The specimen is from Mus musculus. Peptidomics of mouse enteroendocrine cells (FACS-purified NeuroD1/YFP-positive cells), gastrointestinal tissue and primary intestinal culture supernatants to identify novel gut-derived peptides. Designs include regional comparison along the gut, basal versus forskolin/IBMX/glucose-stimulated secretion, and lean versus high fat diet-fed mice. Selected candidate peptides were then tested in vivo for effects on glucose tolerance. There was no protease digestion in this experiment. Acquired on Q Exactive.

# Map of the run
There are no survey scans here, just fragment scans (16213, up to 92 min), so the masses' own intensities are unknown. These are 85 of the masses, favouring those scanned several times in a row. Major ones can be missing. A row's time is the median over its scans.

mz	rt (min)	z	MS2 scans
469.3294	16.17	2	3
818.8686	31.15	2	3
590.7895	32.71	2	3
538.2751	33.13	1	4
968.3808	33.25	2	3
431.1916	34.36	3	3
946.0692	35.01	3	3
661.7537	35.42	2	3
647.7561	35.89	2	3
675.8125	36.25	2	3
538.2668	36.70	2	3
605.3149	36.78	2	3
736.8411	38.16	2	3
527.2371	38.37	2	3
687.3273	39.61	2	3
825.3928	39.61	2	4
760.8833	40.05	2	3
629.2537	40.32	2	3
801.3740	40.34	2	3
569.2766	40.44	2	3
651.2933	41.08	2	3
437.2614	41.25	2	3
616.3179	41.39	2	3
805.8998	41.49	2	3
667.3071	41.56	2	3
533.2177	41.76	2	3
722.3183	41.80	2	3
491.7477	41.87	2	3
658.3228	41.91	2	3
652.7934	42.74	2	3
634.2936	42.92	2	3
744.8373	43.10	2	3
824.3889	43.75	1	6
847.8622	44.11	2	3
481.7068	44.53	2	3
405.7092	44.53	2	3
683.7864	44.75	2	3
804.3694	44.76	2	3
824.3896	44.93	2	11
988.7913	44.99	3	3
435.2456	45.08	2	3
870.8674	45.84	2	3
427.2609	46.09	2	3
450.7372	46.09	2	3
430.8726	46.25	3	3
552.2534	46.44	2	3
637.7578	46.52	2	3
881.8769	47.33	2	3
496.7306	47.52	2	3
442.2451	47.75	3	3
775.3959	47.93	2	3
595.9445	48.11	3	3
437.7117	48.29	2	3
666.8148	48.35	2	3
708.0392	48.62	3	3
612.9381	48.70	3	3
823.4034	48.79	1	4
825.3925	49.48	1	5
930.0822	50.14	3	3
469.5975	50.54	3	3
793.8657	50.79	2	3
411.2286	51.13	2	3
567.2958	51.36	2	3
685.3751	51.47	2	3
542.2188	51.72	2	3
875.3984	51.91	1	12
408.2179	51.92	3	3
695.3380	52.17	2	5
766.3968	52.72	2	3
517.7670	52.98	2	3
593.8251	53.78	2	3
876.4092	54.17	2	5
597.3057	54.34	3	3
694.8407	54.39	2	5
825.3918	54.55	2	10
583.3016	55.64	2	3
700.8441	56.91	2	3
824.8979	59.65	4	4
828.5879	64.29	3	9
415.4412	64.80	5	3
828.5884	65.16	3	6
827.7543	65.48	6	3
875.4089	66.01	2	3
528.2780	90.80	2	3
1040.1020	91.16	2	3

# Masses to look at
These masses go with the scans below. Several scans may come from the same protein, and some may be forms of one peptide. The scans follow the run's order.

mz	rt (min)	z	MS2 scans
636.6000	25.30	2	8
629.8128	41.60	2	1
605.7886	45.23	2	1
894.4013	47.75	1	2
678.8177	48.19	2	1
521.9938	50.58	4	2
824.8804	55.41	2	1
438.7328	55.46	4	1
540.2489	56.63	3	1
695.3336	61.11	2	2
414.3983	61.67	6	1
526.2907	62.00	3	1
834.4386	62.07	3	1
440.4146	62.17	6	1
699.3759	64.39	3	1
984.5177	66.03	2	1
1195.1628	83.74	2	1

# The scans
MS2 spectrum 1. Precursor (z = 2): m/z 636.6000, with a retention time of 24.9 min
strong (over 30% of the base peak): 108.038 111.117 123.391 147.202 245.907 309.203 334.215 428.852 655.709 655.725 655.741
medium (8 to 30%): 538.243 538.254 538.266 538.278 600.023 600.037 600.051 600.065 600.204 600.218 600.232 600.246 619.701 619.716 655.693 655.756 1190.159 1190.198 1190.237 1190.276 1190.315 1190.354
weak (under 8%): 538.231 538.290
Candidate peptides: unassigned

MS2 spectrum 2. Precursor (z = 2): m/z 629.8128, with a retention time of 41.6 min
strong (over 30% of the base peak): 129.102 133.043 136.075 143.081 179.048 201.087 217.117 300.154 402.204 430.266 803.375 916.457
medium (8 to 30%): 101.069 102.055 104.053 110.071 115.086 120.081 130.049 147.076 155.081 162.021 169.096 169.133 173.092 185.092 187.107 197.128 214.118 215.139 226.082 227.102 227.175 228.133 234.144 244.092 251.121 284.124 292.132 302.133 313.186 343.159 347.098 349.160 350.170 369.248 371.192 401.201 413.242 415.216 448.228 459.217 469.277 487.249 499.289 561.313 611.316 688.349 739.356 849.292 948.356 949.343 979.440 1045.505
Candidate peptides: {"AAAEIDEEPVSK": "99%"}
Fragment annotation: 803.375 [y7] | 129.102 [y1-H2O] | 430.266 [y4] | 916.457 [y8] | 217.117 [y2-NH3] | 143.081 [b2] | 214.118 [b3] | 102.055 [imm. E] | 115.086 [a2] | 688.349 [y6] | 343.159 [b4] | 1045.505 [y9] | 234.144 [y2] | 413.242 [y4-NH3]

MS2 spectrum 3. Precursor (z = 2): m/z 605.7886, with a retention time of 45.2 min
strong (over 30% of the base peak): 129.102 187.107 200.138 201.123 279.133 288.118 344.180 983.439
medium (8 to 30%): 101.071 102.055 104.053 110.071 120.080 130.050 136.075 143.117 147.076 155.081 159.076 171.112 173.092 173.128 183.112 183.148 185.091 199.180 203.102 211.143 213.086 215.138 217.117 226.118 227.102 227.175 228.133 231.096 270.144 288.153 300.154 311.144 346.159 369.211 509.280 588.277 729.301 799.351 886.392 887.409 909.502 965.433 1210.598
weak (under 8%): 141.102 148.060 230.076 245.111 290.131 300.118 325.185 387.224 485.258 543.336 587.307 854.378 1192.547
Candidate peptides: {"NLPSDGSAVDVH": "65%", "anything else": "35%"}
Fragment annotation: 983.439 [y10] | 200.138 [a2] | 110.071 [imm. H] | 228.133 [b2] | 886.392 [y9] | 799.351 [y8] | 965.433 [y10-H2O] | 325.185 [b3]

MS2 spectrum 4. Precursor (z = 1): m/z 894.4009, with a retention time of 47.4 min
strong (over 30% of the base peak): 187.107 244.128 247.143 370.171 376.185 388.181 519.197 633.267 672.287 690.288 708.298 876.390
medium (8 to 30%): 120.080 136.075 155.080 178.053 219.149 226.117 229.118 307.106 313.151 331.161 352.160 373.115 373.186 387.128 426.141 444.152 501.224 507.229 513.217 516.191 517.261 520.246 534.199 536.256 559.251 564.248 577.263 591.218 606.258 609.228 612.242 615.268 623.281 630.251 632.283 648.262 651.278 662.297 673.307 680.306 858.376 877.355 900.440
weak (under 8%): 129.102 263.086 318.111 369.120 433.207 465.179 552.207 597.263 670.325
Candidate peptides: {"FVEMGSGPA": "99%"}
Fragment annotation: 187.107 [y2] | 376.185 [b3] | 388.181 [y5] | 708.298 [b7] | 244.128 [y3] | 690.288 [b7-H2O] | 370.171 [y5-H2O] | 247.143 [b2] | 876.390 [prec-H2O] | 633.267 [b6-H2O] | 648.262 [y7] | 651.278 [b6] | 219.149 [a2] | 331.161 [y4] | 120.080 [imm. F] | 564.248 [b5] | 680.306 [a7] | 623.281 [a6] | 507.229 [b4] | 229.118 [VE internal] | 630.251 [y7-H2O] | 313.151 [y4-H2O] | 155.080 [GP internal] | 226.117 [y3-H2O] | 318.111 [EMG internal]

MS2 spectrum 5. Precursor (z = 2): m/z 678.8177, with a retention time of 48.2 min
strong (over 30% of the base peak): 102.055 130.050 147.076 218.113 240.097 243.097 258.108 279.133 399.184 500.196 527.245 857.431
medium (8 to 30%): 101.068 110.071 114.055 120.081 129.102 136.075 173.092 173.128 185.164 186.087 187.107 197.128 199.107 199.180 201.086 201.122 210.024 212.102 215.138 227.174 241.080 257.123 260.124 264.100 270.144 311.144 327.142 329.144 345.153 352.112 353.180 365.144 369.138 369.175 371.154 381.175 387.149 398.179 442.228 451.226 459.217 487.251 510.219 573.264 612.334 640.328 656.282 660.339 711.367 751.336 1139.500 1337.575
Candidate peptides: {"(+42.01)-AEQEPTAEQLAQ": "99%"}
Fragment annotation: 147.076 [y1] | 130.050 [y1-NH3] | 218.113 [y2] | 527.245 [PTAEQ internal] | 243.097 [b2] | 500.196 [b4] | 399.184 [EPTA internal] | 857.431 [y8] | 102.055 [imm. E] | 640.328 [PTAEQL internal] | 114.055 [b1] | 201.086 [y2-NH3] | 371.154 [b3] | 387.149 [EQE internal] | 369.138 [EQE-H2O internal] | 270.144 [PTA internal] | 442.228 [y4-NH3] | 329.144 [AEQ internal]

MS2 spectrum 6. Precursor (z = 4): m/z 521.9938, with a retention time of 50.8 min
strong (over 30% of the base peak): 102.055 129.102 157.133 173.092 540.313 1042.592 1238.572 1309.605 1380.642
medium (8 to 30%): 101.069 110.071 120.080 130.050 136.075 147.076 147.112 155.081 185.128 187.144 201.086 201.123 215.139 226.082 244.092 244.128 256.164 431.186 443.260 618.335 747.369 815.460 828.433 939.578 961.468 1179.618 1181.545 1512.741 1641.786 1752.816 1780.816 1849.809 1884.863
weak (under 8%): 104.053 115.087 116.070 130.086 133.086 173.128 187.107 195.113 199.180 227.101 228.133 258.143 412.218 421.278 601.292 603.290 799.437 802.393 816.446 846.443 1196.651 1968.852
Candidate peptides: {"AENEEDEHSVNYKPPAQK": "90%"}
Fragment annotation: 540.313 [y5] | 129.102 [y1-H2O] | 173.092 [a2] | 102.055 [imm. E] | 201.086 [b2] | 136.075 [imm. Y] | 110.071 [imm. H] | 147.112 [y1] | 1641.786 [y14] | 1884.863 [y16] | 1752.816 [y15-H2O] | 443.260 [y4] | 1512.741 [y13] | 130.086 [y1-NH3] | 258.143 [y2-NH3]

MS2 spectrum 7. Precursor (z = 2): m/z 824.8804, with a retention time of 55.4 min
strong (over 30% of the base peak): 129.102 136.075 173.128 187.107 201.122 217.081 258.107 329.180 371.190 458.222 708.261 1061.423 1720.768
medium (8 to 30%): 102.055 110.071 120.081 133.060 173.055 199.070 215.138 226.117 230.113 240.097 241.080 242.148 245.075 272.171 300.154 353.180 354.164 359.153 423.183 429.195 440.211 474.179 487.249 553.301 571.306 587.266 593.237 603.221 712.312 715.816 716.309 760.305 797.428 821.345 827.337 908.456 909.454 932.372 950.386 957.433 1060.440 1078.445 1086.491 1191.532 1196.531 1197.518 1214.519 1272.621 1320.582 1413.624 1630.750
Candidate peptides: {"SIQEIQELDKDDES": "99%"}
Fragment annotation: 173.128 [a2] | 258.107 [QE internal] | 458.222 [b4] | 201.122 [b2] | 329.180 [b3] | 1061.423 [y9-NH3] | 217.081 [y2-H2O] | 371.190 [IQE internal] | 708.261 [y6] | 716.309 [y12-NH3^2] | 242.148 [IQ internal] | 593.237 [y5] | 821.345 [y7] | 950.386 [y8] | 1191.532 [y10] | 102.055 [imm. E] | 240.097 [QE-H2O internal] | 571.306 [b5] | 1078.445 [y9] | 1320.582 [y11] | 230.113 [QE-CO internal] | 353.180 [IQE-H2O internal] | 440.211 [b4-H2O] | 715.816 [y12-H2O^2] | 932.372 [y8-H2O] | 245.075 [DE internal] | 553.301 [b5-H2O] | 1060.440 [y9-H2O] | 359.153 [DKD internal] | 587.266 [y10-H2O^2] | 474.179 [DKDD internal]

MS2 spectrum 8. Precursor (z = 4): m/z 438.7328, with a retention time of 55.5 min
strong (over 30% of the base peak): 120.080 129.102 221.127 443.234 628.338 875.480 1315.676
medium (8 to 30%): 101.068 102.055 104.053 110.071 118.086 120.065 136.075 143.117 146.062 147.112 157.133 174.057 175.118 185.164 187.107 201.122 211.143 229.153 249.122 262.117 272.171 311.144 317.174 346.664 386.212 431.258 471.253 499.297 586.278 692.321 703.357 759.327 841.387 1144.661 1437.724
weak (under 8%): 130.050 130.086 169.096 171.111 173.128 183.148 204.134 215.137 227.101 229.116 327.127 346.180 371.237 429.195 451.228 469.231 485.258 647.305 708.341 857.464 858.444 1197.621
Candidate peptides: {"SKVGSTENIKHQPGGGR": "90%"}
Fragment annotation: 221.127 [b5-H2O^2] | 443.234 [y5] | 110.071 [imm. H] | 102.055 [imm. E] | 1437.724 [y14] | 175.118 [y1] | 708.341 [y7] | 346.180 [y4]

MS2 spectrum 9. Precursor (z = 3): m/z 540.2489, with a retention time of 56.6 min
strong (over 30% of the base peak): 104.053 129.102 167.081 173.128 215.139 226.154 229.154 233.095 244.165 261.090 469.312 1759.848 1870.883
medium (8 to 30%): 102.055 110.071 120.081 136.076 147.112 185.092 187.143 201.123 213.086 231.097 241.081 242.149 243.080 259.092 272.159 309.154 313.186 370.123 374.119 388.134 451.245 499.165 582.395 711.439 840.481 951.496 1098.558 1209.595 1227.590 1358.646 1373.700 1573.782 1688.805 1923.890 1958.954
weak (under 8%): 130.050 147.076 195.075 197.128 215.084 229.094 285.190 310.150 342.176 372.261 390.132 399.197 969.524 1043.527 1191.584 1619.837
Candidate peptides: {"EMMEEEEEIPKPK": "99%"}
Fragment annotation: 469.312 [y4] | 244.165 [y2] | 129.102 [y1-H2O] | 226.154 [y2-H2O] | 104.053 [imm. M] | 261.090 [b2] | 233.095 [a2] | 102.055 [a1] | 1209.595 [y10-H2O] | 370.123 [EEE-H2O internal] | 582.395 [y5] | 840.481 [y7] | 1358.646 [y11] | 711.439 [y6] | 1098.558 [y9] | 388.134 [EEE internal] | 374.119 [b3-H2O] | 147.112 [y1] | 243.080 [b2-H2O] | 390.132 [MEE internal] | 969.524 [y8] | 372.261 [y3]

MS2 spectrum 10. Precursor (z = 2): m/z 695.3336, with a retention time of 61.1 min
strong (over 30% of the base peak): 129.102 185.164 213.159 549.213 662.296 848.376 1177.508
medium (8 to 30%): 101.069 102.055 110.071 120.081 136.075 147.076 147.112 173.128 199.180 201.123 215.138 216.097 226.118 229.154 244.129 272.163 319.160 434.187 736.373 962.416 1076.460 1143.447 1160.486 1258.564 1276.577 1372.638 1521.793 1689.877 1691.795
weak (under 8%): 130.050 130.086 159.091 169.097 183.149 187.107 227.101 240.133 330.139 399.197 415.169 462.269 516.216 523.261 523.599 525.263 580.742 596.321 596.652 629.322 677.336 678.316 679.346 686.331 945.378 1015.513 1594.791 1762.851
Candidate peptides: {"IVTNNWLDDGDK": "99%"}
Fragment annotation: 185.164 [a2] | 129.102 [y1-H2O] | 1177.508 [y10] | 662.296 [y6] | 213.159 [b2] | 549.213 [y5] | 848.376 [y7] | 962.416 [y8] | 434.187 [y4] | 319.160 [y3] | 1076.460 [y9] | 216.097 [TN internal] | 201.123 [VT internal] | 147.112 [y1] | 1276.577 [y11] | 1160.486 [y10-NH3] | 244.129 [y2-H2O] | 1258.564 [y11-H2O] | 173.128 [VT-CO internal] | 159.091 [imm. W] | 130.086 [y1-NH3] | 330.139 [TNN internal] | 686.331 [prec-H2O^2] | 580.742 [y10-NH3^2] | 516.216 [TNNW internal] | 415.169 [NNW internal] | 525.263 [b5-NH3]

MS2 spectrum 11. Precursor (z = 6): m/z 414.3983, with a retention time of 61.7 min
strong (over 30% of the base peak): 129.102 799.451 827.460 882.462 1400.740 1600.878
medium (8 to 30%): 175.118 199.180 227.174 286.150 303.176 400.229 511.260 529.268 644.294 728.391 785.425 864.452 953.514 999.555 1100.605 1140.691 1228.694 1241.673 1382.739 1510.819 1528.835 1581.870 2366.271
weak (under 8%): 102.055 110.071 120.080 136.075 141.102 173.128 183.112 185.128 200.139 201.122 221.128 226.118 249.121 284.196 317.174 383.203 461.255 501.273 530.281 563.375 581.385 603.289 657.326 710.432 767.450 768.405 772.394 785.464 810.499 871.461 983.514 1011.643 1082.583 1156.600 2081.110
Candidate peptides: {"PKRKAEGDAKGDKTKVKDEPQR": "95%"}
Fragment annotation: 1400.740 [y12] | 1382.739 [y12-H2O] | 1581.870 [y14-H2O] | 400.229 [y3] | 175.118 [y1] | 1528.835 [y13] | 999.555 [y8] | 953.514 [b9] | 303.176 [y2] | 1100.605 [y9] | 1228.694 [y10] | 2366.271 [y21-H2O] | 511.260 [y4-H2O] | 644.294 [y5] | 1510.819 [y13-H2O] | 529.268 [y4] | 286.150 [y2-NH3] | 461.255 [b13^3] | 226.118 [PQ internal] | 200.139 [KA internal] | 710.432 [b6] | 102.055 [imm. E] | 767.450 [b7] | 563.375 [b5-H2O] | 871.461 [y7] | 772.394 [y6] | 383.203 [y3-NH3] | 1082.583 [y9-H2O] | 581.385 [b5]

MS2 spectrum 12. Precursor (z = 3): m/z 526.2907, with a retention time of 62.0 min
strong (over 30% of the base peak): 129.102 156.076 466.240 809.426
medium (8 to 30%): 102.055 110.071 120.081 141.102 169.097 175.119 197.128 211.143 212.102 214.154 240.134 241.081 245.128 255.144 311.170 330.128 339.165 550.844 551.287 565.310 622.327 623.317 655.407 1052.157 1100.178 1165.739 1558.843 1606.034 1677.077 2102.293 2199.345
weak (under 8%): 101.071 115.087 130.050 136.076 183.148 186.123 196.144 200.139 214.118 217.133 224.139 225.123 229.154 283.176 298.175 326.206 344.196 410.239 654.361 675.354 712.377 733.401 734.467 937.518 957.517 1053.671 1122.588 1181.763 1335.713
Candidate peptides: {"QLNVNAKPFVPNVH": "99%"}
Fragment annotation: 466.240 [y4] | 809.426 [y7] | 156.076 [y1] | 110.071 [imm. H] | 311.170 [VPN internal] | 339.165 [b3-NH3] | 551.287 [b5-H2O] | 565.310 [y5] | 120.081 [imm. F] | 623.317 [b6-NH3] | 622.327 [b6-H2O] | 214.154 [a2] | 255.144 [y2] | 937.518 [y8] | 101.071 [a1] | 1122.588 [y10] | 225.123 [b2-NH3] | 654.361 [PFVPNV internal] | 344.196 [PFV internal] | 410.239 [VPNV internal] | 224.139 [b2-H2O] | 1335.713 [y12] | 712.377 [y6]

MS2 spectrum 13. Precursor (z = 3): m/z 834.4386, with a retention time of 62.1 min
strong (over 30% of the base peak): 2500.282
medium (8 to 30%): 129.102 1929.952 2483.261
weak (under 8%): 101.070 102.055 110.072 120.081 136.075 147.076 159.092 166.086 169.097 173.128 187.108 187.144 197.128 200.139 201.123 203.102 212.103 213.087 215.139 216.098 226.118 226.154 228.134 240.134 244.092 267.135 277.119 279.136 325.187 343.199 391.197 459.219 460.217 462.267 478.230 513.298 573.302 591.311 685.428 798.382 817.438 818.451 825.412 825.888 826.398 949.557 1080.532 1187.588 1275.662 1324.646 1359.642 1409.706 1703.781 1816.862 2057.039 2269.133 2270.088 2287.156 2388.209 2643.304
Candidate peptides: {"LTQTKIITQDGDNFKTKTNSTF": "90%"}
Fragment annotation: 1929.952 [y17] | 1359.642 [y12] | 2269.133 [y20-H2O] | 120.081 [imm. F] | 101.070 [imm. Q] | 1816.862 [y16] | 1187.588 [y10] | 2388.209 [y21] | 2287.156 [y20] | 187.144 [a2] | 215.139 [b2] | 1703.781 [y15] | 197.128 [b2-H2O] | 391.197 [y7-NH3^2] | 2270.088 [y20-NH3] | 325.187 [b3-H2O] | 166.086 [y1] | 343.199 [b3] | 685.428 [b6] | 267.135 [y2]

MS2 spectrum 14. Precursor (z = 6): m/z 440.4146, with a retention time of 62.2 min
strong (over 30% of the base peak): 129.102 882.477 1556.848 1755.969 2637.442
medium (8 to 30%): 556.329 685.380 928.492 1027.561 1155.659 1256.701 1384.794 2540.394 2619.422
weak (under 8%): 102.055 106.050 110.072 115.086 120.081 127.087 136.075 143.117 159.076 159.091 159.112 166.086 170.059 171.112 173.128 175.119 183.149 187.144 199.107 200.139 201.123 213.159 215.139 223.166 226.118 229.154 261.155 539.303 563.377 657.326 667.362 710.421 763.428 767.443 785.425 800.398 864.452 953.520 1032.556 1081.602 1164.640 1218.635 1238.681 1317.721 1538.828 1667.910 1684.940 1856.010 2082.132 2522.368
Relative to scan 11, the neutral mass is about 156.10 Da heavier. Recurring here: that scan's b6, b7, b9 and y1. Shifted by that mass: that scan's y3 to 556.329 (y4 here), y5 to 800.398 (y6 here), y6 to 928.492 (y7 here), y7 to 1027.561 (y8 here), y8 to 1155.659 (y9 here).
Candidate peptides: {"PKRKAEGDAKGDKTKVKDEPQRR": "99%"}
Fragment annotation: 2637.442 [prec] | 1755.969 [y15] | 1556.848 [y13] | 882.477 [b8] | 556.329 [y4] | 1027.561 [y8] | 2540.394 [y22] | 1384.794 [y11] | 1256.701 [y10] | 928.492 [y7] | 1155.659 [y9] | 953.520 [b9] | 1667.910 [y14-NH3] | 1538.828 [y13-H2O] | 2522.368 [y22-H2O] | 1684.940 [y14] | 800.398 [y6] | 175.119 [y1] | 667.362 [y5-H2O] | 2082.132 [b19] | 710.421 [b6] | 1032.556 [b19-H2O^2] | 1081.602 [b10] | 102.055 [imm. E] | 200.139 [KA internal] | 1238.681 [y10-H2O] | 767.443 [b7] | 226.118 [PQ internal] | 539.303 [y4-NH3] | 563.377 [b5-H2O]

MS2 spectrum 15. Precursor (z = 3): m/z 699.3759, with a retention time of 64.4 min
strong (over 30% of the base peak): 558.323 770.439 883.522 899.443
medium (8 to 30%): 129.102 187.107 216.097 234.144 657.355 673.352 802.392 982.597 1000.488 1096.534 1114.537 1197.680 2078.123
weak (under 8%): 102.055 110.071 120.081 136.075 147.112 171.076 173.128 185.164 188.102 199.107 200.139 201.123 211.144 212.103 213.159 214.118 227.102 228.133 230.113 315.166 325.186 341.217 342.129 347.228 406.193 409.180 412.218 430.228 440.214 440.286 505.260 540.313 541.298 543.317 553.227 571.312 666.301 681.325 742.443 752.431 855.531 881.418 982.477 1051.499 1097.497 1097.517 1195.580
Candidate peptides: {"KATEIGGILVNTPEDPNLSK": "90%"}
Fragment annotation: 899.443 [y8] | 558.323 [y5] | 883.522 [b9] | 770.439 [b8] | 129.102 [y1-H2O] | 982.597 [b10] | 1096.534 [y10-H2O] | 1000.488 [y9] | 1114.537 [y10] | 657.355 [b7] | 673.352 [y6] | 216.097 [NT internal] | 1197.680 [b12] | 802.392 [y7] | 234.144 [y2] | 742.443 [a8] | 342.129 [PED internal] | 341.217 [IGGI internal] | 227.102 [PE internal] | 212.103 [PN internal] | 543.317 [b5] | 325.186 [PNL internal] | 982.477 [y9-H2O] | 412.218 [b4-H2O] | 201.123 [LS internal] | 214.118 [VN internal] | 228.133 [NL internal] | 199.107 [TP internal] | 752.431 [b8-H2O] | 147.112 [y1] | 440.286 [ILVN internal] | 185.164 [LV-CO internal] | 553.227 [PEDPN internal] | 1097.517 [y10-NH3] | 200.139 [b2] | 102.055 [imm. E] | 213.159 [LV internal] | 855.531 [a9] | 541.298 [y5-NH3] | 188.102 [NT-CO internal] | 430.228 [b4] | 173.128 [LS-CO internal] | 440.214 [DPNL internal] | 347.228 [y3] | 540.313 [y5-H2O] | 315.166 [VNT internal]

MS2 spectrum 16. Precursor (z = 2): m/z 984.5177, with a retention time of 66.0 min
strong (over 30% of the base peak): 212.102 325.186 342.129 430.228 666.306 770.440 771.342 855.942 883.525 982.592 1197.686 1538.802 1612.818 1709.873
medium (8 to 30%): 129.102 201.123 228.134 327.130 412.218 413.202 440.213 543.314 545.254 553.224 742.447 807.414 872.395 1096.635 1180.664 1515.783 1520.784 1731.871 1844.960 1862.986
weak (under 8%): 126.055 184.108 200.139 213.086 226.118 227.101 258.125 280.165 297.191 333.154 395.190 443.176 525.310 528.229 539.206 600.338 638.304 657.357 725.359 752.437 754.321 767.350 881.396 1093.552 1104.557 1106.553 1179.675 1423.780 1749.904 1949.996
Against scan 15, this peptide measures about 128.09 Da lighter. Shared peaks include that scan's b2, b4, b5, b7, b8, b9, b10 and b12. Moved by the same mass: scan 15's y6 to 545.254 (y5 here), y9 to 872.395 (y8 here).
Candidate peptides: {"KATEIGGILVNTPEDPNLS": "99%"}
Fragment annotation: 430.228 [b4] | 212.102 [PN internal] | 982.592 [b10] | 1197.686 [b12] | 1538.802 [b15] | 325.186 [PNL internal] | 666.306 [PEDPNL internal] | 342.129 [PED internal] | 883.525 [b9] | 770.440 [b8] | 1096.635 [b11] | 553.224 [PEDPN internal] | 543.314 [b5] | 440.213 [DPNL internal] | 413.202 [b4-NH3] | 872.395 [y8] | 1520.784 [b15-H2O] | 1862.986 [b18] | 412.218 [b4-H2O] | 327.130 [DPN internal] | 742.447 [a8] | 545.254 [y5] | 201.123 [y2-H2O] | 1844.960 [b18-H2O] | 228.134 [NL internal] | 1180.664 [b12-NH3] | 754.321 [y7-NH3] | 1179.675 [b12-H2O] | 443.176 [TPED internal] | 200.139 [b2] | 184.108 [PN-CO internal] | 657.357 [b7] | 1423.780 [b14] | 1749.904 [b17] | 528.229 [y5-NH3] | 227.101 [PE internal] | 213.086 [DP internal] | 600.338 [b6] | 752.437 [b8-H2O]

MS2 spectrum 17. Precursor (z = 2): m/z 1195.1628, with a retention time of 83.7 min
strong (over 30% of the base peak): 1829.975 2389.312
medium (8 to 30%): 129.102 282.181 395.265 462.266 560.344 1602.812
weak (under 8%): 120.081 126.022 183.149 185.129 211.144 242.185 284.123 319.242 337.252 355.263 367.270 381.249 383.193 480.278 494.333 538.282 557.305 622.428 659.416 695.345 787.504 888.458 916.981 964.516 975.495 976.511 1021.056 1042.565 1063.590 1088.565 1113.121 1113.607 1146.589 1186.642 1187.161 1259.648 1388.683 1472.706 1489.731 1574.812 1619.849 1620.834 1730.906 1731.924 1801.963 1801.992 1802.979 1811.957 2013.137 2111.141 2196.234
Candidate peptides: {"(+42.01)-ASTVRPSFSLGNETLKVPLALF": "99%"}
Fragment annotation: 2389.312 [prec] | 1829.975 [b17] | 282.181 [PLA internal] | 560.344 [y5] | 1602.812 [b15] | 395.265 [PLAL internal] | 1811.957 [b17-H2O] | 557.305 [b5] | 1388.683 [b13] | 2111.141 [b20] | 1088.565 [b10] | 1489.731 [b14] | 1472.706 [b14-NH3] | 888.458 [b8] | 659.416 [y6] | 1574.812 [a15] | 120.081 [imm. F] | 1730.906 [b16] | 1259.648 [b12] | 787.504 [y7] | 284.123 [b3-H2O] | 1801.992 [a17] | 383.193 [b4-H2O] | 381.249 [VPLA internal] | 975.495 [b9] | 1186.642 [prec-NH3^2]

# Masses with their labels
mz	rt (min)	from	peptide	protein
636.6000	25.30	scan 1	unassigned	-
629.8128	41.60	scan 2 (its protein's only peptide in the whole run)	AAAEIDEEPVSK	Naca (rests on one peptide)
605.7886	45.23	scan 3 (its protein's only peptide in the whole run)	NLPSDGSAVDVH (uncertain)	Bag6, if the peptide is right (rests on one peptide)
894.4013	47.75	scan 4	FVEMGSGPA	Ephx2
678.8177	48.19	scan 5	(+42.01)-AEQEPTAEQLAQ	Arhgdia
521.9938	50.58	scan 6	AENEEDEHSVNYKPPAQK	Arhgdia
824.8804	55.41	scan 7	SIQEIQELDKDDES	Arhgdia
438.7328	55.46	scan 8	SKVGSTENIKHQPGGGR	Map4
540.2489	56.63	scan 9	EMMEEEEEIPKPK	Gspt1
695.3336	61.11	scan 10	IVTNNWLDDGDK	Ephx2
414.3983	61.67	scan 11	PKRKAEGDAKGDKTKVKDEPQR	Hmgn2
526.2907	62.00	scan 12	QLNVNAKPFVPNVH	Gspt1
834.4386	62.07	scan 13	LTQTKIITQDGDNFKTKTNSTF	Rbp2
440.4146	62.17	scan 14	PKRKAEGDAKGDKTKVKDEPQRR	Hmgn2
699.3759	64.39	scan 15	KATEIGGILVNTPEDPNLSK	Ephx2
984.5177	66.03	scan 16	KATEIGGILVNTPEDPNLS	Ephx2
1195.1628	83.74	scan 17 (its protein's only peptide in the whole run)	(+42.01)-ASTVRPSFSLGNETLKVPLALF	Pepd (rests on one peptide)

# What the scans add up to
- Scans 4, 10, 15 and 16: 4 peptides of Bifunctional epoxide hydrolase 2 (Ephx2, P34914). These scans cover residues 121-132, 250-258 and 420-439 of its 554 residues.
- Scans 5, 6 and 7: 3 peptides of Rho GDP-dissociation inhibitor 1 (Arhgdia, Q99PT1). These scans cover residues 2-13 and 16-47 of its 204 residues.
- Scans 9 and 12: 2 peptides of Eukaryotic peptide chain release factor GTP-binding subunit ERF3A (Gspt1, Q8R050). These scans cover residues 68-81 and 186-198 of its 636 residues.
- Scans 11 and 14: 2 peptides of Non-histone chromosomal protein HMG-17 (Hmgn2, P09602). These scans cover residues 2-24 of its 90 residues.